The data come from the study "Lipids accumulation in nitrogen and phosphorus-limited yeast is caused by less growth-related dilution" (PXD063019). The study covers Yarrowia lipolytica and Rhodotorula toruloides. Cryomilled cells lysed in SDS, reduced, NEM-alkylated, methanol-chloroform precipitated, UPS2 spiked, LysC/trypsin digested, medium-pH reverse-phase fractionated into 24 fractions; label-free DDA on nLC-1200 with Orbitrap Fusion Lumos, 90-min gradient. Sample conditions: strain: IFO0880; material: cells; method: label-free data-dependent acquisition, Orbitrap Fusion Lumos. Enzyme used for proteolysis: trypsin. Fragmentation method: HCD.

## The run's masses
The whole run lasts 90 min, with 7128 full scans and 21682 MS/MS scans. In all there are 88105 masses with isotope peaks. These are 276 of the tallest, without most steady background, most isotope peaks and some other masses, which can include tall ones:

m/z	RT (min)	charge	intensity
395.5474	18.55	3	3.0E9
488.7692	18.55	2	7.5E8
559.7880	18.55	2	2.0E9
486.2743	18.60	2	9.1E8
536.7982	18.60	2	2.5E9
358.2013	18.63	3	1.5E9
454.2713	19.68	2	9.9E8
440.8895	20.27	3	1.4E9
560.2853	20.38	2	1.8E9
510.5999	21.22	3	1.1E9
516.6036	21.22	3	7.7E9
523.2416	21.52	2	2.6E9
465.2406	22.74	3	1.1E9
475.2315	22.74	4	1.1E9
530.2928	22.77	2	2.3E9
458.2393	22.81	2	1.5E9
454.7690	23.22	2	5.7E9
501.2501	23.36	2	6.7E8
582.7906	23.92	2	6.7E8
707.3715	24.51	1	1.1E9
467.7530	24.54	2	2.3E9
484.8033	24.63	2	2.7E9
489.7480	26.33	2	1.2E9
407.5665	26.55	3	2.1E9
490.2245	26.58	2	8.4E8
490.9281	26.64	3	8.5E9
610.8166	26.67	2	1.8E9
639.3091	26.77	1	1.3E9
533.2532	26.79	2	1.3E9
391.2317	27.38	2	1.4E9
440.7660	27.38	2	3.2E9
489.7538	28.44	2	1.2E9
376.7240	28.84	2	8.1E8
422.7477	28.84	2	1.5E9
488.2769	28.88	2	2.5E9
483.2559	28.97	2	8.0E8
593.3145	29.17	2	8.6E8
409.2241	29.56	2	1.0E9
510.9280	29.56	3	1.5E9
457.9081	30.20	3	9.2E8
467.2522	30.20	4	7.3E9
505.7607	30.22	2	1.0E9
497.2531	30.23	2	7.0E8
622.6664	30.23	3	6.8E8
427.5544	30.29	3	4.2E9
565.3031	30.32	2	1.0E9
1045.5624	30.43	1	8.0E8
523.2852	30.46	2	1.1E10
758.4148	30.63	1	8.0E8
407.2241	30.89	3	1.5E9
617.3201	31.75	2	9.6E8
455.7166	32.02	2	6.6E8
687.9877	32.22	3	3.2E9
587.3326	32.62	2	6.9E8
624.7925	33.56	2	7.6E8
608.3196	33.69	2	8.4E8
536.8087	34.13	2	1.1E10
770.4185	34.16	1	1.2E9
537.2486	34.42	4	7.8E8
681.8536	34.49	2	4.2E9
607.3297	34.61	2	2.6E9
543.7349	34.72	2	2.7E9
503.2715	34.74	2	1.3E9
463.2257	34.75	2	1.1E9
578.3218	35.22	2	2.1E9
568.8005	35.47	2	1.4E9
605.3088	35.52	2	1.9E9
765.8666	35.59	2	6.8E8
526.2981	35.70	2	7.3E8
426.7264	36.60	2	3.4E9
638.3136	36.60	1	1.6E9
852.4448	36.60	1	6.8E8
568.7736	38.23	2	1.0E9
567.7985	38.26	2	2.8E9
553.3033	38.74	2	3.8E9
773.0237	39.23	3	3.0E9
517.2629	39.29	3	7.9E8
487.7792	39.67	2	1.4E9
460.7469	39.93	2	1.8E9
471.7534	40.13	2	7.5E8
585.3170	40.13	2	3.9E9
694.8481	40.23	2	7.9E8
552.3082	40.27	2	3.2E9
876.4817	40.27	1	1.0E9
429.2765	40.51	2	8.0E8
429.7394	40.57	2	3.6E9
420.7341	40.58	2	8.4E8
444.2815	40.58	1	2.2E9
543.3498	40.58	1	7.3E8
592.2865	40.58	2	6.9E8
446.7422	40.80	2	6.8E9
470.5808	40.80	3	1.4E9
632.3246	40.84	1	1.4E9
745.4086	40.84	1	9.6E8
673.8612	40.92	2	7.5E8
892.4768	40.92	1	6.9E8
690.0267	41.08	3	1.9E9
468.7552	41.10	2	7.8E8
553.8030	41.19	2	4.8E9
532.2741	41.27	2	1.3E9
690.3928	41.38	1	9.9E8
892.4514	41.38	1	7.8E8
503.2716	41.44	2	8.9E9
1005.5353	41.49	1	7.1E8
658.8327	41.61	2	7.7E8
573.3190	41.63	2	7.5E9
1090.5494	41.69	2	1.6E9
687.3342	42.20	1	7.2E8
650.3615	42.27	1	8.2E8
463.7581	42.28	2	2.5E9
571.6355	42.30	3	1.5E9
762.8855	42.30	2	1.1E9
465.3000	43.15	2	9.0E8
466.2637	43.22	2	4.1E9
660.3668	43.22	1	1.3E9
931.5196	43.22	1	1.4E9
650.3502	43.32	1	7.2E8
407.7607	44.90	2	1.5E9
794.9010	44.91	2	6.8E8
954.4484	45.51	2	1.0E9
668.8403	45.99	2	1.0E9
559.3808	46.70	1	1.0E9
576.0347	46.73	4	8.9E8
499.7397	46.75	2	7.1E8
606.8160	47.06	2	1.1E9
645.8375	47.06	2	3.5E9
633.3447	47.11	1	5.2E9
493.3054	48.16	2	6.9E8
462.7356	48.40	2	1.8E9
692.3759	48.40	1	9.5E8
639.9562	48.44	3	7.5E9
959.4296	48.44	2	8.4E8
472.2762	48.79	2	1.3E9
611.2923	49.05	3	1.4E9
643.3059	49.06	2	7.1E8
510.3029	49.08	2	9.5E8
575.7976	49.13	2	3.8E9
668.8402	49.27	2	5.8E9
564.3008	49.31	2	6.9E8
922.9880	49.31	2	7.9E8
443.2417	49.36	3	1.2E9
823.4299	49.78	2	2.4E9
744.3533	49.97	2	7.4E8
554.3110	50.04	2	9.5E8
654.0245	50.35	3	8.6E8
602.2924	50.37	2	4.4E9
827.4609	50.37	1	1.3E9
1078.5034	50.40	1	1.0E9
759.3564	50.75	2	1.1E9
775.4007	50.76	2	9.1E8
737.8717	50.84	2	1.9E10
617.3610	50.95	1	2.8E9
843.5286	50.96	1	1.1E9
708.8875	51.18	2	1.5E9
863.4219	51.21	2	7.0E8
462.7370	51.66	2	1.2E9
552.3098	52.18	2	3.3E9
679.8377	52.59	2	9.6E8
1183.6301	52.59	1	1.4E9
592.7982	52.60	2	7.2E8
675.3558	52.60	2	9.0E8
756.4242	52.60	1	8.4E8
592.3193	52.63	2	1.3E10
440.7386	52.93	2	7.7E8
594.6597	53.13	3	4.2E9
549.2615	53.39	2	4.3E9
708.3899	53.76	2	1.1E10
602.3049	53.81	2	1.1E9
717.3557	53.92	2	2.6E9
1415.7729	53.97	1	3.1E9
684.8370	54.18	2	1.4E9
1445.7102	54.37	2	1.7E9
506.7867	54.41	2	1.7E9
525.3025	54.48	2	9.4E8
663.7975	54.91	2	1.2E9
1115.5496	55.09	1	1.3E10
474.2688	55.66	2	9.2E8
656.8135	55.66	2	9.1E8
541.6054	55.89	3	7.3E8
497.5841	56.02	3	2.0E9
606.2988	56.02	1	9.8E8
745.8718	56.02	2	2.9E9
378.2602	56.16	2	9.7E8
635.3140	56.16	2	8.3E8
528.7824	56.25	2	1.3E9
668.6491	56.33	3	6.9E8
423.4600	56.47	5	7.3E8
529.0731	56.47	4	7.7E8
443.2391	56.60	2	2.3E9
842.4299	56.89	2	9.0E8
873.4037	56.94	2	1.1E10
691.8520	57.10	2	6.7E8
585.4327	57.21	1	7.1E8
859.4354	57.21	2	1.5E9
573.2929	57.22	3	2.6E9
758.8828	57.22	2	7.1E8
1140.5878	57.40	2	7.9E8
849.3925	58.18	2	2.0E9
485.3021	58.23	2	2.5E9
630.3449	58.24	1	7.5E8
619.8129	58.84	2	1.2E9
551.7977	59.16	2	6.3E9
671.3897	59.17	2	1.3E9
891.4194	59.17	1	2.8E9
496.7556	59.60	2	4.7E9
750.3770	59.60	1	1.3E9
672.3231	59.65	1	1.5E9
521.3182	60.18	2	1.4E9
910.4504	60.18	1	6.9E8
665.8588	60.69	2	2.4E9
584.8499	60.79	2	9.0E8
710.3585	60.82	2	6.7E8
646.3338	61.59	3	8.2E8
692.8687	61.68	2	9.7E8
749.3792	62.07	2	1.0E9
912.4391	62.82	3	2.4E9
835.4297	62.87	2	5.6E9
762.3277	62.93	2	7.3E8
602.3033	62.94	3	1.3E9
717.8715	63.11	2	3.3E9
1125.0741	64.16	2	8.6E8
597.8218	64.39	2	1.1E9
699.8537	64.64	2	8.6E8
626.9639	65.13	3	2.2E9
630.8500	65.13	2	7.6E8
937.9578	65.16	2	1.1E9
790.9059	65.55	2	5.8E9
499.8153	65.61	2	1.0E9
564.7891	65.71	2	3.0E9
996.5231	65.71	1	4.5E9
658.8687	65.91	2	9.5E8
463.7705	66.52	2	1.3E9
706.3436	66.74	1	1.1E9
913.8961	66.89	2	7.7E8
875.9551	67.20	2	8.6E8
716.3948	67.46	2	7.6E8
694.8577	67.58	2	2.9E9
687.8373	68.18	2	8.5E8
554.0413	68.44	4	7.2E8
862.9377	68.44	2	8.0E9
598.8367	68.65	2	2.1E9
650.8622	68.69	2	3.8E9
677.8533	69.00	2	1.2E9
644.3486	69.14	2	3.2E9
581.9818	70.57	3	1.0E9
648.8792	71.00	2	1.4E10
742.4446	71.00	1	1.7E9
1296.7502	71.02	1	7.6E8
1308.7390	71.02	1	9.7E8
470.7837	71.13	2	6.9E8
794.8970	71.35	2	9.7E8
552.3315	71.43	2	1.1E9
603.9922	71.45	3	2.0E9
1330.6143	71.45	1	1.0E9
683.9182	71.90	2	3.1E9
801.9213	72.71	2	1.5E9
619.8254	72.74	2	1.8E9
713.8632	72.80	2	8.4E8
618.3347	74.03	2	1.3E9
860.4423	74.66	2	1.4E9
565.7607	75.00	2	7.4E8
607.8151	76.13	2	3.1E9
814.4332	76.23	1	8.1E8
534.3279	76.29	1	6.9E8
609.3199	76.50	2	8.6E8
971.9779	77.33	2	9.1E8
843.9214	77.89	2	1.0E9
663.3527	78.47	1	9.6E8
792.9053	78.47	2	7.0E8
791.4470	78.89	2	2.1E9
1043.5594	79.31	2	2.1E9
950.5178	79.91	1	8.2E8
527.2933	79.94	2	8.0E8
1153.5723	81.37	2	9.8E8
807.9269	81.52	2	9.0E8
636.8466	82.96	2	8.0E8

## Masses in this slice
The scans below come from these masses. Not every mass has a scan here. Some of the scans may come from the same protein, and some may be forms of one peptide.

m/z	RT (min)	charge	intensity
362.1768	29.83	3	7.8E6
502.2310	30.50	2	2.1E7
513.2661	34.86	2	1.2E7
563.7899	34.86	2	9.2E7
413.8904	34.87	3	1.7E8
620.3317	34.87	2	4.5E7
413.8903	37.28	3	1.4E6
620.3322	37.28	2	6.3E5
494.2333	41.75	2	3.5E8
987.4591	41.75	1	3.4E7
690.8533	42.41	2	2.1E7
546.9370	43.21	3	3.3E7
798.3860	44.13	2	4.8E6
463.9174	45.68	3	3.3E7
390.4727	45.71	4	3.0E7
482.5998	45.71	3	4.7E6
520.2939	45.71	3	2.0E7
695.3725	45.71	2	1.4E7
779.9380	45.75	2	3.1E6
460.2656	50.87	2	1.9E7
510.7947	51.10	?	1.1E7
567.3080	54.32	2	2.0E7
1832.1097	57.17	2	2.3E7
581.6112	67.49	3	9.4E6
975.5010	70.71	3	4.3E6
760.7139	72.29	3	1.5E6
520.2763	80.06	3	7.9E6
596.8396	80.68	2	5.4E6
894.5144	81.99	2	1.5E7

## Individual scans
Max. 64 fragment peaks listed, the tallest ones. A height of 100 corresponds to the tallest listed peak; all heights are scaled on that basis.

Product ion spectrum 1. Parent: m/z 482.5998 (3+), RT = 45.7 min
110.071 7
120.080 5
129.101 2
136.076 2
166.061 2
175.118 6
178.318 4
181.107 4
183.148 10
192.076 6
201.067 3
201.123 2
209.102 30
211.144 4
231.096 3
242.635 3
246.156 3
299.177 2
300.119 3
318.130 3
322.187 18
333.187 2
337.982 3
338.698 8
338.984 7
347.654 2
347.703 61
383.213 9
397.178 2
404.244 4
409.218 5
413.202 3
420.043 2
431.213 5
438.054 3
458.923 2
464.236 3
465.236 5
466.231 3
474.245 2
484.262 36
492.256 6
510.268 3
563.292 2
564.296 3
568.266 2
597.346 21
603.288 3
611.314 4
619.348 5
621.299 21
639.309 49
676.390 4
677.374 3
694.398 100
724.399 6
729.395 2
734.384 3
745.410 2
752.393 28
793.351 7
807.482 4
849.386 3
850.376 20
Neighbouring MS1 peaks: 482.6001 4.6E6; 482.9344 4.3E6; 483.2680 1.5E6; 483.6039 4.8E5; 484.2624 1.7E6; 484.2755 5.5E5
Matched peaks:
* 175.118 = y1+
* 246.156 = y2+
* 383.213 = y3+
* 484.262 = y4+
* 242.635 = y4++
* 597.346 = y5+
* 299.177 = y5++
* 694.398 = y6+
* 347.703 = y6++
* 807.482 = y7+
* 404.244 = y7++
* 619.348 = y11++
* 458.923 = y12+++
* 209.102 = b2+
* 322.187 = b3+
* 409.218 = b4+
* 510.268 = b5+
* 639.309 = b6+
* 752.393 = b7+
* 676.390 = y6-H2O+
* 677.374 = y6-NH3+
* 338.698 = y6-H2O++
* 492.256 = b5-H2O+
* 621.299 = b6-H2O+
* 734.384 = b7-H2O+
* 181.107 = a2+
* 611.314 = a6+
* 724.399 = a7+
* 183.148 = internal IP-CO
* 201.123 = internal LS
* 211.144 = internal IP
* 231.096 = internal TE
* 300.119 = internal STE-H2O
* 318.130 = internal STE
* 431.213 = internal LSTE
* 110.071 = imm(H)
Candidate: AHLSTEIPLTHAR
P(correct): 0.99
Source protein: Salivary gland secretion 1 (FGENESH: predicted gene_10.133, A0A0K3CLX0)

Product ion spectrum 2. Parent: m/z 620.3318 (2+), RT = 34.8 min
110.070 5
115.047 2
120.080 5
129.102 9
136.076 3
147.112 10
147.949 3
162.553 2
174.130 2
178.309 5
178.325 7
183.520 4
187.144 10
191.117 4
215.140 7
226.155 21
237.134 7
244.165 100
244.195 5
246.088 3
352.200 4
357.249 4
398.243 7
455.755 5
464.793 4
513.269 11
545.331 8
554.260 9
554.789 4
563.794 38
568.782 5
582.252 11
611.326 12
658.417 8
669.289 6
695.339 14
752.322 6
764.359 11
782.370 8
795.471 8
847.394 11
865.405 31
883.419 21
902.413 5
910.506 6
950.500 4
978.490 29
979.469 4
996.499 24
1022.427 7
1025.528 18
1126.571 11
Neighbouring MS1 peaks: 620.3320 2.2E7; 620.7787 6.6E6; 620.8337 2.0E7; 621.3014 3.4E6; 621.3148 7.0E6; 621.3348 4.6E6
Matched peaks:
* 147.112 = y1+
* 244.165 = y2+
* 357.249 = y3+
* 545.331 = y5+
* 658.417 = y6+
* 795.471 = y7+
* 398.243 = y7++
* 910.506 = y8+
* 455.755 = y8++
* 1025.528 = y9+
* 513.269 = y9++
* 1126.571 = y10+
* 563.794 = y10++
* 215.140 = b2+
* 582.252 = b5+
* 695.339 = b6+
* 782.370 = b7+
* 883.419 = b8+
* 996.499 = b9+
* 129.102 = y1-H2O+
* 226.155 = y2-H2O+
* 554.789 = y10-H2O++
* 764.359 = b7-H2O+
* 865.405 = b8-H2O+
* 978.490 = b9-H2O+
* 187.144 = a2+
* 554.260 = a5+
* 611.326 = p-H2O++
* 110.070 = imm(H)
Candidate: ITDDHLSTIPK
P(correct): 0.99
Source protein: U3 snoRNP-associated protein Rrp5 (AAT19DRAFT_14371, A0A2T0ABG3)

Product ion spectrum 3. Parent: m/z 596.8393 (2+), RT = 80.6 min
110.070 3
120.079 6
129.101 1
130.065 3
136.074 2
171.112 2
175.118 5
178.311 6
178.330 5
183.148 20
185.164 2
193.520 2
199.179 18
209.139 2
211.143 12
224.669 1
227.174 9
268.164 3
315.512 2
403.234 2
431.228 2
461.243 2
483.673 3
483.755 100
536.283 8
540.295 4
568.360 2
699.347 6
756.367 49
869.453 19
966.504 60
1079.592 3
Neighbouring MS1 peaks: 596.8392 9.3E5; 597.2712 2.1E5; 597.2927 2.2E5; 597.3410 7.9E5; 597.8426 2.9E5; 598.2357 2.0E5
Matched peaks:
* 175.118 = y1+
* 536.283 = y4+
* 699.347 = y5+
* 756.367 = y6+
* 869.453 = y7+
* 966.504 = y8+
* 483.755 = y8++
* 1079.592 = y9+
* 540.295 = y9++
* 227.174 = b2+
* 199.179 = a2+
* 171.112 = internal LG
* 183.148 = internal LP-CO
* 211.143 = internal LP
* 268.164 = internal PLG
* 431.228 = internal PLGY
* 120.079 = imm(F)
* 136.074 = imm(Y)
Candidate: ILPLGYFVDR
P(correct): 0.99
Source protein: BY PROTMAP: gi|472587414|gb|EMS24913.1| MFS transporter [Rhodosporidium toruloides NP11] gi|647401346|emb|CDR47520.1| RHTO0S14e04720g1_1 [Rhodosporidium toruloides] (FGENESH: predicted gene_2.691, A0A0K3CEP3)

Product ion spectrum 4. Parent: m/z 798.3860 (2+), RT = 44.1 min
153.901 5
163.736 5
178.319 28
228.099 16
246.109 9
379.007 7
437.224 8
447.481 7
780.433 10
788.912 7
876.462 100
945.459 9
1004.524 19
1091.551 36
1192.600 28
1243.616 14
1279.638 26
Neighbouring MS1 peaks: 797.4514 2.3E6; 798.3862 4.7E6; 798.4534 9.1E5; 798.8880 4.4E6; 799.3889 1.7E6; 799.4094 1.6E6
Matched peaks:
* 876.462 = y7+
* 1004.524 = y8+
* 1091.551 = y9+
* 1192.600 = y10+
* 1279.638 = y11+
* 246.109 = b3+
* 228.099 = b3-H2O+
Candidate: SSAASTSQPQLTFDR
P(correct): 0.90
Source protein: U3 snoRNP-associated protein Rrp5 (AAT19DRAFT_14371, A0A2T0ABG3)

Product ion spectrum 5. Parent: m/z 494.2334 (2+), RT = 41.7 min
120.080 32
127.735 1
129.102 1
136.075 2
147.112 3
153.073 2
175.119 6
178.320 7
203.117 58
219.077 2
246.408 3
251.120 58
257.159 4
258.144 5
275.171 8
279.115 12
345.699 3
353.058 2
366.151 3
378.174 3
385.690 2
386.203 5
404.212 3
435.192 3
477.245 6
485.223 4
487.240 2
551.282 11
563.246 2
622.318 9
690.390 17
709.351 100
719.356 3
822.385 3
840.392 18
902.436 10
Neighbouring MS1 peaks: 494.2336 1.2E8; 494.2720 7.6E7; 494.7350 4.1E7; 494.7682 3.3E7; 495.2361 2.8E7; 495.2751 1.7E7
Matched peaks:
* 147.112 = y1+
* 275.171 = y2+
* 404.212 = y3+
* 551.282 = y4+
* 622.318 = y5+
* 709.351 = y6+
* 840.392 = y7+
* 279.115 = b2+
* 366.151 = b3+
* 129.102 = y1-H2O+
* 257.159 = y2-H2O+
* 258.144 = y2-NH3+
* 386.203 = y3-H2O+
* 822.385 = y7-H2O+
* 251.120 = a2+
* 485.223 = p-H2O++
* 120.080 = imm(F)
Candidate: FMSAFEQK
P(correct): 0.99
Source protein: BY PROTMAP: gi|342320986|gb|EGU12924.1| Splicing factor 3a [Rhodotorula glutinis ATCC 204091] (FGENESH: predicted gene_5.416, A0A0K3CEN4)

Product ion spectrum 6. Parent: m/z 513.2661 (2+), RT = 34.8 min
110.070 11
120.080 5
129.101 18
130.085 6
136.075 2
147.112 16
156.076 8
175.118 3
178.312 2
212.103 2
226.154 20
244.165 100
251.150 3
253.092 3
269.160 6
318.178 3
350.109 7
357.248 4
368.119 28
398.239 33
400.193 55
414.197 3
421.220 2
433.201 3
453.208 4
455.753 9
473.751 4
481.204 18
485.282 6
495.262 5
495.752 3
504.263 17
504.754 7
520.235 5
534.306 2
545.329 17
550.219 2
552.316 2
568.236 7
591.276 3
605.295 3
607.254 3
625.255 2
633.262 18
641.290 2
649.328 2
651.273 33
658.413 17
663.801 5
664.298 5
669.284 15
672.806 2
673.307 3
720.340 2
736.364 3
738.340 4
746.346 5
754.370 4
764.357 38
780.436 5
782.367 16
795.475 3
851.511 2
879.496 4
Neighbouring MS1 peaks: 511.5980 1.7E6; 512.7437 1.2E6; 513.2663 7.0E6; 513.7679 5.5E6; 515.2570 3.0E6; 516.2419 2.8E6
Compared with scan 2, this peptide measures about 214.13 Da lighter. The two peak together, so the shorter may have broken off the longer in the ion source. Shared peaks include scan 2's y1+, y2+, y3+, y5+, y6+, y7+, y7++ and y8++. Shifted by that mass: scan 2's b5+ to 368.119 (b3+ here), b6+ to 481.204 (b4+ here), b7+ to 568.236 (b5+ here), b8+ to 669.284 (b6+ here), b9+ to 782.367 (b7+ here).
Matched peaks:
* 147.112 = y1+
* 244.165 = y2+
* 357.248 = y3+
* 545.329 = y5+
* 658.413 = y6+
* 795.475 = y7+
* 398.239 = y7++
* 455.753 = y8++
* 368.119 = b3+
* 481.204 = b4+
* 568.236 = b5+
* 669.284 = b6+
* 782.367 = b7+
* 129.101 = y1-H2O+
* 130.085 = y1-NH3+
* 226.154 = y2-H2O+
* 350.109 = b3-H2O+
* 550.219 = b5-H2O+
* 651.273 = b6-H2O+
* 764.357 = b7-H2O+
* 453.208 = a4+
* 641.290 = a6+
* 754.370 = a7+
* 504.263 = p-H2O++
* 504.754 = p-NH3++
* 251.150 = internal HL
* 253.092 = internal DH
* 110.070 = imm(H)
Candidate: DDHLSTIPK
P(correct): 0.99
Source protein: U3 snoRNP-associated protein Rrp5 (AAT19DRAFT_14371, A0A2T0ABG3)

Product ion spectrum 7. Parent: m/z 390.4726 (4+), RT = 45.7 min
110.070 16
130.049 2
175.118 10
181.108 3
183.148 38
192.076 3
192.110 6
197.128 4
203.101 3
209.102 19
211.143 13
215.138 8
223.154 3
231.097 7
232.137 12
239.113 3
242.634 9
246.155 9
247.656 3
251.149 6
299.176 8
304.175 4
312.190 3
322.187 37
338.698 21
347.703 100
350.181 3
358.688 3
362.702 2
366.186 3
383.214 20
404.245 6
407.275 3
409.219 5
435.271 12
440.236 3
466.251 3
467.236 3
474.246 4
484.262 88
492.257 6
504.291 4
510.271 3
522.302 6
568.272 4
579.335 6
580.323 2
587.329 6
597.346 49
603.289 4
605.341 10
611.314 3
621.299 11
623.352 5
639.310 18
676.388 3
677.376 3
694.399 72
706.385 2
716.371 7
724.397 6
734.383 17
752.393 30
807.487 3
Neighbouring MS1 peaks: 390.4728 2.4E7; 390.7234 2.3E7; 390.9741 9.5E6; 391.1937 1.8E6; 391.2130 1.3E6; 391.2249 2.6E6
Against scan 1, this peptide measures about 113.08 Da heavier. The two peak together, so the shorter may have broken off the longer in the ion source. The peaks in common include that scan's y4+, y4++, y5+, y5++, y6+, y6++, y7+ and y7++. Moved by the same mass: that scan's b2+ to 322.187 (b3+ here), b3+ to 435.271 (b4+ here), b4+ to 522.302 (b5+ here), b5+ to 623.352 (b6+ here), b6+ to 752.393 (b7+ here).
Matched peaks:
* 175.118 = y1+
* 246.155 = y2+
* 383.214 = y3+
* 192.110 = y3++
* 484.262 = y4+
* 242.634 = y4++
* 597.346 = y5+
* 299.176 = y5++
* 694.399 = y6+
* 347.703 = y6++
* 232.137 = y6+++
* 807.487 = y7+
* 404.245 = y7++
* 322.187 = b3+
* 435.271 = b4+
* 522.302 = b5+
* 623.352 = b6+
* 752.393 = b7+
* 366.186 = y3-NH3+
* 466.251 = y4-H2O+
* 467.236 = y4-NH3+
* 579.335 = y5-H2O+
* 580.323 = y5-NH3+
* 676.388 = y6-H2O+
* 677.376 = y6-NH3+
* 338.698 = y6-H2O++
* 304.175 = b3-H2O+
* 504.291 = b5-H2O+
* 605.341 = b6-H2O+
* 734.383 = b7-H2O+
* 407.275 = a4+
* 724.397 = a7+
* 181.108 = internal AH-CO
* 183.148 = internal IP-CO
* 197.128 = internal LT-H2O
* 203.101 = internal TE-CO
* 209.102 = internal AH
* 211.143 = internal IP
* 215.138 = internal LT
* 223.154 = internal HL-CO
* 231.097 = internal TE
* 239.113 = internal TH
* 251.149 = internal HL
* 312.190 = internal PLT
* 409.219 = internal AHLS
* 110.070 = imm(H)
Candidate: IAHLSTEIPLTHAR
P(correct): 0.99
Source protein: Salivary gland secretion 1 (FGENESH: predicted gene_10.133, A0A0K3CLX0)

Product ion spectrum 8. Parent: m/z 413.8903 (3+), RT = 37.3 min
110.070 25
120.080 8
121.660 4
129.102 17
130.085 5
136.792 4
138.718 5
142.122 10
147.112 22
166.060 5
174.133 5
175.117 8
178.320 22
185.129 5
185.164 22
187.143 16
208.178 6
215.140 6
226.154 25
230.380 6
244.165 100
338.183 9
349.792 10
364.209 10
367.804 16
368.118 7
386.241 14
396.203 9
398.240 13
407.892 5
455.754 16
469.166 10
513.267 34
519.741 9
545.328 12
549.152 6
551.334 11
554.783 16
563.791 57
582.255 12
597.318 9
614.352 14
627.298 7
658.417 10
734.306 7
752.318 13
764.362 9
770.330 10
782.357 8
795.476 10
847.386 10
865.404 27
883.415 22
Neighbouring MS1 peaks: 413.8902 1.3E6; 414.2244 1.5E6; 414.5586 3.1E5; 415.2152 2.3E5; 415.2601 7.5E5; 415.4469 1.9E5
Same neutral mass as scan 2, at another charge, but 2 min later. Recurring here: scan 2's y2+, y5+, y6+, y7+, y7++, y8++, y9++ and y10++.
Matched peaks:
* 147.112 = y1+
* 244.165 = y2+
* 545.328 = y5+
* 658.417 = y6+
* 795.476 = y7+
* 398.240 = y7++
* 455.754 = y8++
* 513.267 = y9++
* 563.791 = y10++
* 215.140 = b2+
* 582.255 = b5+
* 782.357 = b7+
* 883.415 = b8+
* 129.102 = y1-H2O+
* 130.085 = y1-NH3+
* 226.154 = y2-H2O+
* 554.783 = y10-H2O++
* 764.362 = b7-H2O+
* 865.404 = b8-H2O+
* 187.143 = a2+
* 407.892 = p-H2O+++
* 338.183 = internal HLS
* 368.118 = internal DDH
* 469.166 = internal TDDH
* 110.070 = imm(H)
Candidate: ITDDHLSTIPK
P(correct): 0.99
Source protein: U3 snoRNP-associated protein Rrp5 (AAT19DRAFT_14371, A0A2T0ABG3)

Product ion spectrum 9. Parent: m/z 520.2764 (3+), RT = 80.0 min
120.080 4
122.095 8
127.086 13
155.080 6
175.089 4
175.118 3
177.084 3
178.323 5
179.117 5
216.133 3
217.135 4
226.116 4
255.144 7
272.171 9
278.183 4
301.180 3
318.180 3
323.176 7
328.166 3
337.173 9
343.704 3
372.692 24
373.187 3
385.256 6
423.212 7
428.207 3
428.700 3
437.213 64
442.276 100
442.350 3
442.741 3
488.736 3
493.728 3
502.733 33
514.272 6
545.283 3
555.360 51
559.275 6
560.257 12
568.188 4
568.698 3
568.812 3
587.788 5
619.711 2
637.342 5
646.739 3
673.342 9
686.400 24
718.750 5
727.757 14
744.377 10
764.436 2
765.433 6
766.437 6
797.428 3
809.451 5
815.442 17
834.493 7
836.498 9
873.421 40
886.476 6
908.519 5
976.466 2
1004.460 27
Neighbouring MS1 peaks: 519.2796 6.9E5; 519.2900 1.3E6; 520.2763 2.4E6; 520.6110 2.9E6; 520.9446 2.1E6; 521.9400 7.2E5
Matched peaks:
* 175.118 = y1+
* 272.171 = y2+
* 385.256 = y3+
* 442.276 = y4+
* 555.360 = y5+
* 278.183 = y5++
* 686.400 = y6+
* 343.704 = y6++
* 815.442 = y7+
* 886.476 = y8+
* 568.812 = y10++
* 637.342 = y11++
* 560.257 = b5+
* 673.342 = b6+
* 337.173 = b6++
* 744.377 = b7+
* 372.692 = b7++
* 873.421 = b8+
* 437.213 = b8++
* 1004.460 = b9+
* 502.733 = b9++
* 559.275 = b10++
* 587.788 = b11++
* 255.144 = y2-NH3+
* 797.428 = y7-H2O+
* 328.166 = b6-H2O++
* 428.207 = b8-H2O++
* 428.700 = b8-NH3++
* 493.728 = b9-H2O++
* 976.466 = a9+
* 514.272 = p-H2O+++
Candidate: N[+0.9840]GLHHLAEMLGLPR
P(correct): 0.98
Source protein: Salivary gland secretion 1 (FGENESH: predicted gene_10.133, A0A0K3CLX0)

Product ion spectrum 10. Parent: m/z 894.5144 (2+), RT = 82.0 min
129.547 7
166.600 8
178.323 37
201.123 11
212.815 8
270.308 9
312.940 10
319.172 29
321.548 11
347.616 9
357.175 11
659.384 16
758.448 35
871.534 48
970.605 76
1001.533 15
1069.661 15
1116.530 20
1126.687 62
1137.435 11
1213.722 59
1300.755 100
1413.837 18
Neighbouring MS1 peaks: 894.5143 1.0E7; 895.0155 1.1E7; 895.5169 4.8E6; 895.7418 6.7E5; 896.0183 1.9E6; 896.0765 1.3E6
Matched peaks:
* 319.172 = y3+
* 659.384 = y6+
* 758.448 = y7+
* 871.534 = y8+
* 970.605 = y9+
* 1069.661 = y10+
* 1126.687 = y11+
* 1213.722 = y12+
* 1300.755 = y13+
* 1413.837 = y14+
* 201.123 = b2+
* 357.175 = b4-H2O+
Candidate: VTSSLSSGVVLVQLVGSR
P(correct): 0.99
Source protein: U3 snoRNP-associated protein Rrp5 (AAT19DRAFT_14371, A0A2T0ABG3)

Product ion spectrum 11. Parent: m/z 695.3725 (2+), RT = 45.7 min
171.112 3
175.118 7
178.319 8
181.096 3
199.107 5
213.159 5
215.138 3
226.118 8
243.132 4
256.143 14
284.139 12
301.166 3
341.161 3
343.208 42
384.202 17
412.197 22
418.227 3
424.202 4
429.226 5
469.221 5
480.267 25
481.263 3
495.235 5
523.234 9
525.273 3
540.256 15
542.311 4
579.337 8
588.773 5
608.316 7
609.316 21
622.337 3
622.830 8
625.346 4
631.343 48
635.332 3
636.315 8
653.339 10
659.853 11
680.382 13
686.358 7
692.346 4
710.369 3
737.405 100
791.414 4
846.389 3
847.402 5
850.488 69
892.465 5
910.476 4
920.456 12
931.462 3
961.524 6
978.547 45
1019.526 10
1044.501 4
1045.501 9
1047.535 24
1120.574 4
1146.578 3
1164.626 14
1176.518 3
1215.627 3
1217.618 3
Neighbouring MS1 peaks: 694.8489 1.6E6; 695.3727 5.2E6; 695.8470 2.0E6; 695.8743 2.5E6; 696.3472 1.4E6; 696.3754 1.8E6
Matched peaks:
* 175.118 = y1+
* 343.208 = y3+
* 480.267 = y4+
* 579.337 = y5+
* 680.382 = y6+
* 737.405 = y7+
* 850.488 = y8+
* 978.547 = y9+
* 1164.626 = y10+
* 631.343 = y11++
* 659.853 = y12++
* 226.118 = b3+
* 412.197 = b4+
* 540.256 = b5+
* 653.339 = b6+
* 910.476 = b9+
* 1047.535 = b10+
* 1215.627 = b12+
* 608.316 = b12++
* 961.524 = y9-NH3+
* 481.263 = y9-NH3++
* 622.337 = y11-H2O++
* 622.830 = y11-NH3++
* 523.234 = b5-NH3+
* 635.332 = b6-H2O+
* 636.315 = b6-NH3+
* 692.346 = b7-H2O+
* 892.465 = b9-H2O+
* 384.202 = a4+
* 625.346 = a6+
* 171.112 = internal IG
* 256.143 = internal PW-CO
* 284.139 = internal PW
* 341.161 = internal GPW
* 469.221 = internal GPWQ
Candidate: AGPWQIGTVHPAR
P(correct): 0.99
Source protein: U3 snoRNP-associated protein Rrp5 (AAT19DRAFT_14371, A0A2T0ABG3)

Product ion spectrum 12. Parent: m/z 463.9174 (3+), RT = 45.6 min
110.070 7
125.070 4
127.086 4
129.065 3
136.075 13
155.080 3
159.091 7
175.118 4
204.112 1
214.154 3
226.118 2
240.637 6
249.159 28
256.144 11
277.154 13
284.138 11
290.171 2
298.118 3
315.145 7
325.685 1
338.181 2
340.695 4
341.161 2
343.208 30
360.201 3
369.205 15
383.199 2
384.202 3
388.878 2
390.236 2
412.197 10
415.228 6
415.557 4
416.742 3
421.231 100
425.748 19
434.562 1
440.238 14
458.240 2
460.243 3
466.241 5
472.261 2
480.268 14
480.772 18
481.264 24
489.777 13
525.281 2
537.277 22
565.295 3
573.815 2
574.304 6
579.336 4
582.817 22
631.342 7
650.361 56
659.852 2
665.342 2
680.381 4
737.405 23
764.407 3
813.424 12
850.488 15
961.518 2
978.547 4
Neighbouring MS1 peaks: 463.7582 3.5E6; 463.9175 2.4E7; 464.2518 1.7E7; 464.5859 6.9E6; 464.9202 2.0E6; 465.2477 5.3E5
Same neutral mass as scan 11, at another charge and at about the same time. Shared peaks include scan 11's y4+, y5+, y6+, y7+, y8+, y9+, y11++ and y12++.
Matched peaks:
* 175.118 = y1+
* 343.208 = y3+
* 480.268 = y4+
* 240.637 = y4++
* 579.336 = y5+
* 290.171 = y5++
* 680.381 = y6+
* 340.695 = y6++
* 737.405 = y7+
* 369.205 = y7++
* 850.488 = y8+
* 425.748 = y8++
* 978.547 = y9+
* 489.777 = y9++
* 582.817 = y10++
* 388.878 = y10+++
* 631.342 = y11++
* 421.231 = y11+++
* 659.852 = y12++
* 440.238 = y12+++
* 129.065 = b2+
* 226.118 = b3+
* 412.197 = b4+
* 360.201 = y7-H2O++
* 416.742 = y8-H2O++
* 961.518 = y9-NH3+
* 480.772 = y9-H2O++
* 481.264 = y9-NH3++
* 573.815 = y10-H2O++
* 574.304 = y10-NH3++
* 384.202 = a4+
* 458.240 = p-NH3+++
* 127.086 = internal GP-CO
* 155.080 = internal GP
* 256.144 = internal PW-CO
* 284.138 = internal PW
* 315.145 = internal WQ
* 338.181 = internal TVH
* 341.161 = internal GPW
* 525.281 = internal PWQI
* 110.070 = imm(H)
* 159.091 = imm(W)
Candidate: AGPWQIGTVHPAR
P(correct): 0.99
Source protein: U3 snoRNP-associated protein Rrp5 (AAT19DRAFT_14371, A0A2T0ABG3)

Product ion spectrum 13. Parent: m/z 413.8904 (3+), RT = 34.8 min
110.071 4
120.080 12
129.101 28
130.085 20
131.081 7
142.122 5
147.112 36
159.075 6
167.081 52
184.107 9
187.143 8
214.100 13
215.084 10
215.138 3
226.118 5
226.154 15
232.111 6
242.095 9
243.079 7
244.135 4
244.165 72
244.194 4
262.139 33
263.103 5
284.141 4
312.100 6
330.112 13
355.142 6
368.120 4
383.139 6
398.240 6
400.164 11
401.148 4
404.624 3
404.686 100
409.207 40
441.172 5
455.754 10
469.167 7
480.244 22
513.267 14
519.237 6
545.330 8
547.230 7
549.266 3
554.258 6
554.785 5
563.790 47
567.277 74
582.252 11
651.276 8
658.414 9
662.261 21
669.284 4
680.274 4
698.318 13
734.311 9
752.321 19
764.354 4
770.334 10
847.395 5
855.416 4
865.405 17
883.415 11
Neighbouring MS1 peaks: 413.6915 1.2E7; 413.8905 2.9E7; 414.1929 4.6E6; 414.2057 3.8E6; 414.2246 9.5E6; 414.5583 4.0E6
The same precursor as scan 8, but 3 min earlier. Shared peaks include that scan's y1+, y2+, y5+, y6+, y7++, y8++, y9++ and y10++.
Matched peaks:
* 147.112 = y1+
* 244.165 = y2+
* 545.330 = y5+
* 658.414 = y6+
* 398.240 = y7++
* 455.754 = y8++
* 513.267 = y9++
* 563.790 = y10++
* 215.138 = b2+
* 582.252 = b5+
* 883.415 = b8+
* 129.101 = y1-H2O+
* 130.085 = y1-NH3+
* 226.154 = y2-H2O+
* 554.785 = y10-H2O++
* 764.354 = b7-H2O+
* 865.405 = b8-H2O+
* 187.143 = a2+
* 554.258 = a5+
* 855.416 = a8+
* 368.120 = internal DDH
* 469.167 = internal TDDH
* 110.071 = imm(H)
Candidate: ITDDHLSTIPK
P(correct): 0.99
Source protein: U3 snoRNP-associated protein Rrp5 (AAT19DRAFT_14371, A0A2T0ABG3)

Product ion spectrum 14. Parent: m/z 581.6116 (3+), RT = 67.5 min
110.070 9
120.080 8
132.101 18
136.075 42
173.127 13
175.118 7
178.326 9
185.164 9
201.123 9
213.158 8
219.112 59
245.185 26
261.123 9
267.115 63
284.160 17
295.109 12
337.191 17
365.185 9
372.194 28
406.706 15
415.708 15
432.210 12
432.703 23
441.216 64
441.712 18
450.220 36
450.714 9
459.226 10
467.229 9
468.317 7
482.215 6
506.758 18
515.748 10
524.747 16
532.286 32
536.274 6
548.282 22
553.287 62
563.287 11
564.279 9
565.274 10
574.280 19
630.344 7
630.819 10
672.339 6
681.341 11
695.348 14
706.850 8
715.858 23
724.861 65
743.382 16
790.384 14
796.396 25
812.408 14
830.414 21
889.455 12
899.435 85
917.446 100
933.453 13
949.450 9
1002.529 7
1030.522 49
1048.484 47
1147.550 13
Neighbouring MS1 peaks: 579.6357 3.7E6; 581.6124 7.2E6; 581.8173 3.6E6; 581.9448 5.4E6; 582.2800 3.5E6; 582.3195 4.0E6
Matched peaks:
* 175.118 = y1+
* 548.282 = y4+
* 796.396 = y6+
* 933.453 = y7+
* 467.229 = y7++
* 1147.550 = y9+
* 574.280 = y9++
* 630.819 = y10++
* 681.341 = y11++
* 724.861 = y12++
* 790.384 = y13++
* 295.109 = b2+
* 695.348 = b6+
* 1048.484 = b9+
* 524.747 = b9++
* 565.274 = y9-H2O++
* 672.339 = y11-H2O++
* 715.858 = y12-H2O++
* 267.115 = a2+
* 110.070 = imm(H)
* 120.080 = imm(F)
* 136.075 = imm(Y)
Candidate: YMSTIVDHTFPFER
P(correct): 0.99
Source protein: FGENESH: predicted gene_16.167 protein (FGENESH: predicted gene_16.167, A0A0K3CS11)

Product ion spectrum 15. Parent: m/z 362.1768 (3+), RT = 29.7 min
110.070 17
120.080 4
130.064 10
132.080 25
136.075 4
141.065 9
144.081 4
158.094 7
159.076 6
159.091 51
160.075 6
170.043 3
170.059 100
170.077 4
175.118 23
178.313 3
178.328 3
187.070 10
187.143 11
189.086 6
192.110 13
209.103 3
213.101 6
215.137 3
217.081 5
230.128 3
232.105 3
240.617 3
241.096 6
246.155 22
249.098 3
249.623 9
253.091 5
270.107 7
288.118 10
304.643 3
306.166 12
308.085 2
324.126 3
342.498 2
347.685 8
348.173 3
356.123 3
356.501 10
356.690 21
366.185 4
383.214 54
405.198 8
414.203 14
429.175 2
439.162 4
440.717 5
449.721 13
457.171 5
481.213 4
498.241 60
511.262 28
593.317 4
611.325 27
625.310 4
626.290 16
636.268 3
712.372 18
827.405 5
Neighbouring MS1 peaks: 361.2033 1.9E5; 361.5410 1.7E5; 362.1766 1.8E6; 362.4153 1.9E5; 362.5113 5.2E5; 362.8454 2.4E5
Matched peaks:
* 175.118 = y1+
* 246.155 = y2+
* 383.214 = y3+
* 192.110 = y3++
* 498.241 = y4+
* 249.623 = y4++
* 611.325 = y5+
* 306.166 = y5++
* 712.372 = y6+
* 356.690 = y6++
* 827.405 = y7+
* 414.203 = y7++
* 449.721 = y8++
* 158.094 = y1-NH3+
* 366.185 = y3-NH3+
* 481.213 = y4-NH3+
* 240.617 = y4-H2O++
* 593.317 = y5-H2O+
* 347.685 = y6-H2O++
* 348.173 = y6-NH3++
* 405.198 = y7-H2O++
* 440.717 = y8-H2O++
* 230.128 = a2+
* 356.501 = p-NH3+++
* 159.076 = internal AD-CO
* 187.070 = internal AD
* 187.143 = internal TL-CO
* 189.086 = internal DT-CO
* 209.103 = internal HA
* 215.137 = internal TL
* 217.081 = internal DT
* 253.091 = internal DH
* 270.107 = internal ADT-H2O
* 288.118 = internal ADT
* 324.126 = internal DHA
* 110.070 = imm(H)
* 159.091 = imm(W)
Candidate: WADTLDHAR
P(correct): 0.99
Source protein: Putative microtubule-associated protein (FGENESH: predicted gene_9.470, A0A0K3CJZ6)

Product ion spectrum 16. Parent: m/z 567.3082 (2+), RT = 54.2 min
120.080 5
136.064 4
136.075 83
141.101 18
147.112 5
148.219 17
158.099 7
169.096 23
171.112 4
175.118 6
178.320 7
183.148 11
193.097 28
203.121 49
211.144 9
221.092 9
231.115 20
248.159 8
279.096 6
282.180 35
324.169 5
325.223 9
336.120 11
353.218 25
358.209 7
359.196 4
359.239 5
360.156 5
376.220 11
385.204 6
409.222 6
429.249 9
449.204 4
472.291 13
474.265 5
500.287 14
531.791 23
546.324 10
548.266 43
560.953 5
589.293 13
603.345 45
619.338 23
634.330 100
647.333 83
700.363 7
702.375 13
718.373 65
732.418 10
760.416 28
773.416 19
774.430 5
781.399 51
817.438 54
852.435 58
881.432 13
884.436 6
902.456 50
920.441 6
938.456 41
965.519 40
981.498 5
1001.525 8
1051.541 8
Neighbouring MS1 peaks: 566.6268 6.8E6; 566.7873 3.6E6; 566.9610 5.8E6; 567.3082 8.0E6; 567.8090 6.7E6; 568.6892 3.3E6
Matched peaks:
* 175.118 = y1+
* 634.330 = y5+
* 781.399 = y6+
* 852.435 = y7+
* 965.519 = y8+
* 531.791 = y9++
* 169.096 = b2+
* 282.180 = b3+
* 353.218 = b4+
* 500.287 = b5+
* 141.101 = a2+
* 325.223 = a4+
* 472.291 = a5+
* 429.249 = internal PLAF
* 120.080 = imm(F)
* 136.075 = imm(Y)
Candidate: APLAFPAYQR
P(correct): 0.95
Source protein: Putative microtubule-associated protein (FGENESH: predicted gene_9.470, A0A0K3CJZ6)
Probable co-eluting peptide: RPMYVLGYDGGLQTK [z=3] - y1+ 147.112, y2+ 248.159, y3+ 376.220, b3+ 385.204, y5+ 546.324, b4+ 548.266, y6+ 603.345, b5+ 647.333, y7+ 718.373, b6+ 760.416, b7+ 817.438, y8+ 881.432, y9+ 938.456, y10+ 1051.541

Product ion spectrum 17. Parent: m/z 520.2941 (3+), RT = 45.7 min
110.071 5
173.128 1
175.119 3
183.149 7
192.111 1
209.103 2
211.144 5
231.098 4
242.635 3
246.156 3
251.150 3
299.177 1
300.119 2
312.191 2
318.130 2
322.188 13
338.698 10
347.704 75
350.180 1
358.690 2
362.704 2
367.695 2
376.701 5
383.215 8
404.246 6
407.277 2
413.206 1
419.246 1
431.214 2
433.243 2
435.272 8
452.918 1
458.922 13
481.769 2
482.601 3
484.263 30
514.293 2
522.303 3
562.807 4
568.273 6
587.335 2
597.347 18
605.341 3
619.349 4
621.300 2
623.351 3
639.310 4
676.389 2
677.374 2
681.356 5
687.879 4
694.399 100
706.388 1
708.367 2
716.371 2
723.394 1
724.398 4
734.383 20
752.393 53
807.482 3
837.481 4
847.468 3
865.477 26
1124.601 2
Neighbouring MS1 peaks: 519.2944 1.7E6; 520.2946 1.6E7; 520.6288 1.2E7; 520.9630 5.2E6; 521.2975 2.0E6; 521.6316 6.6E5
The same neutral mass as scan 7, in a different charge state and at about the same time. Recurring here: that scan's y4+, y4++, y5+, y5++, y6+, y6++, y7+ and y7++.
Matched peaks:
* 175.119 = y1+
* 246.156 = y2+
* 383.215 = y3+
* 192.111 = y3++
* 484.263 = y4+
* 242.635 = y4++
* 597.347 = y5+
* 299.177 = y5++
* 694.399 = y6+
* 347.704 = y6++
* 807.482 = y7+
* 404.246 = y7++
* 1124.601 = y10+
* 562.807 = y10++
* 619.349 = y11++
* 687.879 = y12++
* 458.922 = y12+++
* 723.394 = y13++
* 482.601 = y13+++
* 322.188 = b3+
* 435.272 = b4+
* 522.303 = b5+
* 623.351 = b6+
* 752.393 = b7+
* 376.701 = b7++
* 865.477 = b8+
* 433.243 = b8++
* 481.769 = b9++
* 676.389 = y6-H2O+
* 677.374 = y6-NH3+
* 338.698 = y6-H2O++
* 605.341 = b6-H2O+
* 734.383 = b7-H2O+
* 367.695 = b7-H2O++
* 847.468 = b8-H2O+
* 407.277 = a4+
* 724.398 = a7+
* 837.481 = a8+
* 514.293 = p-H2O+++
* 183.149 = internal IP-CO
* 209.103 = internal AH
* 211.144 = internal IP
* 231.098 = internal TE
* 251.150 = internal HL
* 300.119 = internal STE-H2O
* 312.191 = internal PLT
* 318.130 = internal STE
* 431.214 = internal LSTE
* 110.071 = imm(H)
Candidate: IAHLSTEIPLTHAR
P(correct): 0.99
Source protein: Salivary gland secretion 1 (FGENESH: predicted gene_10.133, A0A0K3CLX0)

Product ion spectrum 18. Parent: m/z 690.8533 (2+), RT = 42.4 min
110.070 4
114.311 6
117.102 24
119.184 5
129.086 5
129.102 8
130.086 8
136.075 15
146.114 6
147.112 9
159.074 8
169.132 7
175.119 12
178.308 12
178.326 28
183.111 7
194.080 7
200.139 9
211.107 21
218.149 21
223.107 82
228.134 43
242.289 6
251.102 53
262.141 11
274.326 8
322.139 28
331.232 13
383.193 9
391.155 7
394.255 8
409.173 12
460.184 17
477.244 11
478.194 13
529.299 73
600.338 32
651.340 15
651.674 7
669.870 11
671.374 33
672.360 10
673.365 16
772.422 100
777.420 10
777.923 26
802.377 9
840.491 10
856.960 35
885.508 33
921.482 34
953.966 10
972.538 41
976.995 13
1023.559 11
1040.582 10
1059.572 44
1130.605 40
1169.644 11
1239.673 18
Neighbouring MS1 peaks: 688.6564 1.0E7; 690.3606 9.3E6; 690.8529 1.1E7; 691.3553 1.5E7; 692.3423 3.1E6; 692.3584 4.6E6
Matched peaks:
* 147.112 = y1+
* 262.141 = y2+
* 529.299 = y5+
* 600.338 = y6+
* 671.374 = y7+
* 772.422 = y8+
* 885.508 = y9+
* 972.538 = y10+
* 1059.572 = y11+
* 1130.605 = y12+
* 251.102 = b2+
* 322.139 = b3+
* 409.173 = b4+
* 129.102 = y1-H2O+
* 130.086 = y1-NH3+
* 478.194 = b5-H2O+
* 223.107 = a2+
* 383.193 = internal PAVD
* 136.075 = imm(Y)
Candidate: SYASSITAAPAVDK
P(correct): 0.99
Source protein: BY PROTMAP: gi|472587414|gb|EMS24913.1| MFS transporter [Rhodosporidium toruloides NP11] gi|647401346|emb|CDR47520.1| RHTO0S14e04720g1_1 [Rhodosporidium toruloides] (FGENESH: predicted gene_2.691, A0A0K3CEP3)
Probable co-eluting peptide: VQESASQVAQEAHTTAVIAK [z=3] - y2+ 218.149, b2+ 228.134, y3+ 331.232, y8+ 840.491, y10+ 1040.582, y12+ 1239.673

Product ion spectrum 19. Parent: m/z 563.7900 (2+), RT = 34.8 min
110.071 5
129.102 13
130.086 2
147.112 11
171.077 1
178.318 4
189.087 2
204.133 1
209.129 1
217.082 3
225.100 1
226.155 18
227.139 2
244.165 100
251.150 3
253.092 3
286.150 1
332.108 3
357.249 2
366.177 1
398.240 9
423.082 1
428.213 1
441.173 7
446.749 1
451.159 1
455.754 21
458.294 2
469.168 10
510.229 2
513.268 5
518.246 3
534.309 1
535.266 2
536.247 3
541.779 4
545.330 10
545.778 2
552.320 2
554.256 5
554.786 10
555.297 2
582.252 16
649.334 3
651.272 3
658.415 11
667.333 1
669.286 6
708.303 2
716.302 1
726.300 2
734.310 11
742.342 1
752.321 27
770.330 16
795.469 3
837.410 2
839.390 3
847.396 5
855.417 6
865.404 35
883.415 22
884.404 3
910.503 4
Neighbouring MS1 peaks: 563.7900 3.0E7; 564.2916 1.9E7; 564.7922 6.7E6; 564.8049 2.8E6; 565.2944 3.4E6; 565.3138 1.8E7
Relative to scan 6, the neutral mass is about 101.05 Da heavier. The two peak together, so the shorter may have broken off the longer in the ion source. Shared peaks include that scan's y1+, y2+, y3+, y5+, y6+, y7+, y7++ and y8++. Shifted by that mass: that scan's b3+ to 469.168 (b4+ here), b4+ to 582.252 (b5+ here), b5+ to 669.286 (b6+ here), b6+ to 770.330 (b7+ here), b7+ to 883.415 (b8+ here).
Matched peaks:
* 147.112 = y1+
* 244.165 = y2+
* 357.249 = y3+
* 458.294 = y4+
* 545.330 = y5+
* 658.415 = y6+
* 795.469 = y7+
* 398.240 = y7++
* 910.503 = y8+
* 455.754 = y8++
* 513.268 = y9++
* 217.082 = b2+
* 332.108 = b3+
* 469.168 = b4+
* 582.252 = b5+
* 669.286 = b6+
* 770.330 = b7+
* 883.415 = b8+
* 129.102 = y1-H2O+
* 130.086 = y1-NH3+
* 226.155 = y2-H2O+
* 227.139 = y2-NH3+
* 446.749 = y8-H2O++
* 451.159 = b4-H2O+
* 651.272 = b6-H2O+
* 752.321 = b7-H2O+
* 865.404 = b8-H2O+
* 189.087 = a2+
* 441.173 = a4+
* 554.256 = a5+
* 742.342 = a7+
* 855.417 = a8+
* 554.786 = p-H2O++
* 225.100 = internal DH-CO
* 251.150 = internal HL
* 253.092 = internal DH
* 366.177 = internal DHL
* 110.071 = imm(H)
Candidate: TDDHLSTIPK
P(correct): 0.99
Source protein: U3 snoRNP-associated protein Rrp5 (AAT19DRAFT_14371, A0A2T0ABG3)

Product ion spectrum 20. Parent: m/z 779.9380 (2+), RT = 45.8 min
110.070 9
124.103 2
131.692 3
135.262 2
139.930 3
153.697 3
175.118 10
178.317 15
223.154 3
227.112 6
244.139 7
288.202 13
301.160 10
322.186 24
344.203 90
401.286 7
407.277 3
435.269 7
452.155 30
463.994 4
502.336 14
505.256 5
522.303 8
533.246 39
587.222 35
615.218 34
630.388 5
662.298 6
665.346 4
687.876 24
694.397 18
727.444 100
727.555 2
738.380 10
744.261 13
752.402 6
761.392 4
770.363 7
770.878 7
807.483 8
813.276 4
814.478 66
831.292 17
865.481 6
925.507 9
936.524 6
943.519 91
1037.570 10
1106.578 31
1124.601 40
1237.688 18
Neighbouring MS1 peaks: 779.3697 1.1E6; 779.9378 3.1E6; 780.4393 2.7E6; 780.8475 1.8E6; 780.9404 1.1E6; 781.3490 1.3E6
The same neutral mass as scan 7, at another charge and at about the same time. The peaks in common include scan 7's b3+, b4+, b5+, y1+, y6+ and y7+.
Matched peaks:
* 175.118 = y1+
* 694.397 = y6+
* 807.483 = y7+
* 936.524 = y8+
* 1037.570 = y9+
* 1124.601 = y10+
* 1237.688 = y11+
* 687.876 = y12++
* 322.186 = b3+
* 435.269 = b4+
* 522.303 = b5+
* 865.481 = b8+
* 407.277 = a4+
* 110.070 = imm(H)
Candidate: IAHLSTEIPLTHAR
P(correct): 0.99
Source protein: Salivary gland secretion 1 (FGENESH: predicted gene_10.133, A0A0K3CLX0)

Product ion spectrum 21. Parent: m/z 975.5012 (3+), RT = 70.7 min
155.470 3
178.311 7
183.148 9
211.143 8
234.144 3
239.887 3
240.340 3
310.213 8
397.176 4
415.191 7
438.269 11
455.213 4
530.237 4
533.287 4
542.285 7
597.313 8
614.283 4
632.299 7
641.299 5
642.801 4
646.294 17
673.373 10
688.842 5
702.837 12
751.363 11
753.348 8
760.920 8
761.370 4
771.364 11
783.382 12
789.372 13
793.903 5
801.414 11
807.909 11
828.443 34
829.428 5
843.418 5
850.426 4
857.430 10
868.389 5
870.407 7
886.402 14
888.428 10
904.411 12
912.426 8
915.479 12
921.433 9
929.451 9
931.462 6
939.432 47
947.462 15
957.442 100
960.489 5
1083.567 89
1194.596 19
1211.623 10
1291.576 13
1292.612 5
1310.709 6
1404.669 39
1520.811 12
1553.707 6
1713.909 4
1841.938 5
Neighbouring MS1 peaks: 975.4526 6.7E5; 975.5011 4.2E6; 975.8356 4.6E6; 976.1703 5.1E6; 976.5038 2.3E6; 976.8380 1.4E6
Matched peaks:
* 234.144 = y2+
* 533.287 = y5+
* 828.443 = y8+
* 915.479 = y9+
* 1083.567 = y11+
* 542.285 = y11++
* 1211.623 = y12+
* 1310.709 = y13+
* 1520.811 = y15+
* 760.920 = y15++
* 960.489 = y19++
* 673.373 = b7+
* 1291.576 = b14+
* 646.294 = b14++
* 1404.669 = b15+
* 702.837 = b15++
* 751.363 = b16++
* 807.909 = b17++
* 857.430 = b18++
* 1841.938 = b19+
* 1194.596 = y12-NH3+
* 597.313 = y12-H2O++
* 183.148 = internal LP-CO
* 211.143 = internal LP
* 310.213 = internal PLV
* 438.269 = internal PLVQ
Candidate: RAGGAFLGAGM[+15.9949]GNDLPLVQPASPPTGLESK
P(correct): 0.90
Source protein: FGENESH: predicted gene_16.167 protein (FGENESH: predicted gene_16.167, A0A0K3CS11)

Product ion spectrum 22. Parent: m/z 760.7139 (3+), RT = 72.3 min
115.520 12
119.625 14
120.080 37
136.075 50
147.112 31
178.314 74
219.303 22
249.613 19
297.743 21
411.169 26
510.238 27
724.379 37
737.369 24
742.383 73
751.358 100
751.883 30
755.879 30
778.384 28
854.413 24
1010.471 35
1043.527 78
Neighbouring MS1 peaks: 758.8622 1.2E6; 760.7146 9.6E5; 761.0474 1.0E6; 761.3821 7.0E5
Matched peaks: no ion series assigned
Candidate: unidentified

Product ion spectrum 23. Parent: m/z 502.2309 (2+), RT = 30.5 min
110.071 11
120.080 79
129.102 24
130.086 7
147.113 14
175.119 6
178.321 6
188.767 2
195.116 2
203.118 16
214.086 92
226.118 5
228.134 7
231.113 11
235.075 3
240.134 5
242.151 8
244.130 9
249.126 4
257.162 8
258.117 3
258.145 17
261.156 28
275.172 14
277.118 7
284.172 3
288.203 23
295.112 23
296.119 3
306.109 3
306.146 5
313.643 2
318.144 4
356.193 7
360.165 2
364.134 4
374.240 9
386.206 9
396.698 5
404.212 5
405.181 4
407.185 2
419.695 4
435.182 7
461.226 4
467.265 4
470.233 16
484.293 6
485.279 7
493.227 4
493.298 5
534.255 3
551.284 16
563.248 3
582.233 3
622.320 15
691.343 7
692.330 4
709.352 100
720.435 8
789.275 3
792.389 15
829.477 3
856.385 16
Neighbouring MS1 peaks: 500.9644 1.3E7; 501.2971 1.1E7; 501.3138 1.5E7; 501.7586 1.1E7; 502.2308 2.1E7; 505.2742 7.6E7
Against scan 5, the neutral mass is about 16.00 Da heavier. Shared peaks include scan 5's y1+, y2+, y3+, y4+, y5+ and y6+. Moved by the same mass: scan 5's b2+ to 295.112, y7+ to 856.385.
Matched peaks:
* 147.113 = y1+
* 275.172 = y2+
* 404.212 = y3+
* 551.284 = y4+
* 622.320 = y5+
* 709.352 = y6+
* 856.385 = y7+
* 295.112 = b2+
* 129.102 = y1-H2O+
* 130.086 = y1-NH3+
* 257.162 = y2-H2O+
* 258.145 = y2-NH3+
* 386.206 = y3-H2O+
* 534.255 = y4-NH3+
* 691.343 = y6-H2O+
* 692.330 = y6-NH3+
* 792.389 = y7-CH4SO+
* 419.695 = y7-H2O++
* 231.113 = b2-CH4SO+
* 318.144 = b3-CH4SO+
* 364.134 = b3-H2O+
* 582.233 = b5-H2O+
* 470.233 = p-CH4SO++
* 493.227 = p-H2O++
* 235.075 = internal M[+15.9949]S
* 249.126 = internal FE-CO
* 277.118 = internal FE
* 306.109 = internal M[+15.9949]SA
* 306.146 = internal SAF
* 120.080 = imm(F)
Candidate: FM[+15.9949]SAFEQK
P(correct): 0.99
Source protein: BY PROTMAP: gi|342320986|gb|EGU12924.1| Splicing factor 3a [Rhodotorula glutinis ATCC 204091] (FGENESH: predicted gene_5.416, A0A0K3CEN4)

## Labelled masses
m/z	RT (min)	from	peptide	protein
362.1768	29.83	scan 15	WADTLDHAR	Putative microtubule-associated protein (A0A0K3CJZ6)
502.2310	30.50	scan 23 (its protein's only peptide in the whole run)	FM[+15.9949]SAFEQK	BY PROTMAP: gi|342320986|gb|EGU12924.1| Splicing factor 3a [Rhodotorula glutinis ATCC 204091] (A0A0K3CEN4) (rests on one peptide)
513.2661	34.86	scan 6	DDHLSTIPK	U3 snoRNP-associated protein Rrp5 (A0A2T0ABG3)
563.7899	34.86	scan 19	TDDHLSTIPK	U3 snoRNP-associated protein Rrp5 (A0A2T0ABG3)
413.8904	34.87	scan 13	ITDDHLSTIPK	U3 snoRNP-associated protein Rrp5 (A0A2T0ABG3)
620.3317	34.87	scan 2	ITDDHLSTIPK	U3 snoRNP-associated protein Rrp5 (A0A2T0ABG3)
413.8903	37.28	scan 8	ITDDHLSTIPK	U3 snoRNP-associated protein Rrp5 (A0A2T0ABG3)
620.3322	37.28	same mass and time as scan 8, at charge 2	ITDDHLSTIPK	U3 snoRNP-associated protein Rrp5 (A0A2T0ABG3)
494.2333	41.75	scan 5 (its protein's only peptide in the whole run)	FMSAFEQK	BY PROTMAP: gi|342320986|gb|EGU12924.1| Splicing factor 3a [Rhodotorula glutinis ATCC 204091] (A0A0K3CEN4) (rests on one peptide)
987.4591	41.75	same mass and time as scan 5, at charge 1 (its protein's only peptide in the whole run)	FMSAFEQK	BY PROTMAP: gi|342320986|gb|EGU12924.1| Splicing factor 3a [Rhodotorula glutinis ATCC 204091] (A0A0K3CEN4) (rests on one peptide)
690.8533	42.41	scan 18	SYASSITAAPAVDK	BY PROTMAP: gi|472587414|gb|EMS24913.1| MFS transporter [Rhodosporidium toruloides NP11] gi|647401346|emb|CDR47520.1| RHTO0S14e04720g1_1 [Rhodosporidium toruloides] (A0A0K3CEP3)
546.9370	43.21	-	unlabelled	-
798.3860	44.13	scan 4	SSAASTSQPQLTFDR	U3 snoRNP-associated protein Rrp5 (A0A2T0ABG3)
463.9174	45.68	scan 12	AGPWQIGTVHPAR	U3 snoRNP-associated protein Rrp5 (A0A2T0ABG3)
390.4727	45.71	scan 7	IAHLSTEIPLTHAR	Salivary gland secretion 1 (A0A0K3CLX0)
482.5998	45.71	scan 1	AHLSTEIPLTHAR	Salivary gland secretion 1 (A0A0K3CLX0)
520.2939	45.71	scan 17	IAHLSTEIPLTHAR	Salivary gland secretion 1 (A0A0K3CLX0)
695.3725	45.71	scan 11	AGPWQIGTVHPAR	U3 snoRNP-associated protein Rrp5 (A0A2T0ABG3)
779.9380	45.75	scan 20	IAHLSTEIPLTHAR	Salivary gland secretion 1 (A0A0K3CLX0)
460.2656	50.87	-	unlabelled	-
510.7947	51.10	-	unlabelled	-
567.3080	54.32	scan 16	APLAFPAYQR	Putative microtubule-associated protein (A0A0K3CJZ6)
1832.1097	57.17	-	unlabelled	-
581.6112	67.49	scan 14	YMSTIVDHTFPFER	FGENESH: predicted gene_16.167 protein (A0A0K3CS11)
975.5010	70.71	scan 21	RAGGAFLGAGM[+15.9949]GNDLPLVQPASPPTGLESK	FGENESH: predicted gene_16.167 protein (A0A0K3CS11)
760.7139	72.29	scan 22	unlabelled	-
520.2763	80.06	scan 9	N[+0.9840]GLHHLAEMLGLPR	Salivary gland secretion 1 (A0A0K3CLX0)
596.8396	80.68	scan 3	ILPLGYFVDR	BY PROTMAP: gi|472587414|gb|EMS24913.1| MFS transporter [Rhodosporidium toruloides NP11] gi|647401346|emb|CDR47520.1| RHTO0S14e04720g1_1 [Rhodosporidium toruloides] (A0A0K3CEP3)
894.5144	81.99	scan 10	VTSSLSSGVVLVQLVGSR	U3 snoRNP-associated protein Rrp5 (A0A2T0ABG3)

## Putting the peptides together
- Scans 1, 7, 9, 17 and 20: 3 peptides of Salivary gland secretion 1 (FGENESH: predicted gene_10.133, A0A0K3CLX0). These scans cover residues 108-121 and 223-236 of its 401 residues.
- Scans 2, 4, 6, 8, 10, 11, 12, 13 and 19: 6 peptides of U3 snoRNP-associated protein Rrp5 (AAT19DRAFT_14371, A0A2T0ABG3). These scans cover residues 512-535, 836-850 and 861-878 of its 1560 residues.
- Scans 3 and 18: 2 peptides of BY PROTMAP: gi|472587414|gb|EMS24913.1| MFS transporter [Rhodosporidium toruloides NP11] gi|647401346|emb|CDR47520.1| RHTO0S14e04720g1_1 [Rhodosporidium toruloides] (FGENESH: predicted gene_2.691, A0A0K3CEP3). These scans cover residues 33-46 and 366-375 of its 612 residues.
- Scans 14 and 21: 2 peptides of FGENESH: predicted gene_16.167 protein (FGENESH: predicted gene_16.167, A0A0K3CS11). These scans cover residues 1266-1279 and 1348-1377 of its 2360 residues.
- Scans 15 and 16: 2 peptides of Putative microtubule-associated protein (FGENESH: predicted gene_9.470, A0A0K3CJZ6). These scans cover residues 19-27 and 314-323 of its 1046 residues.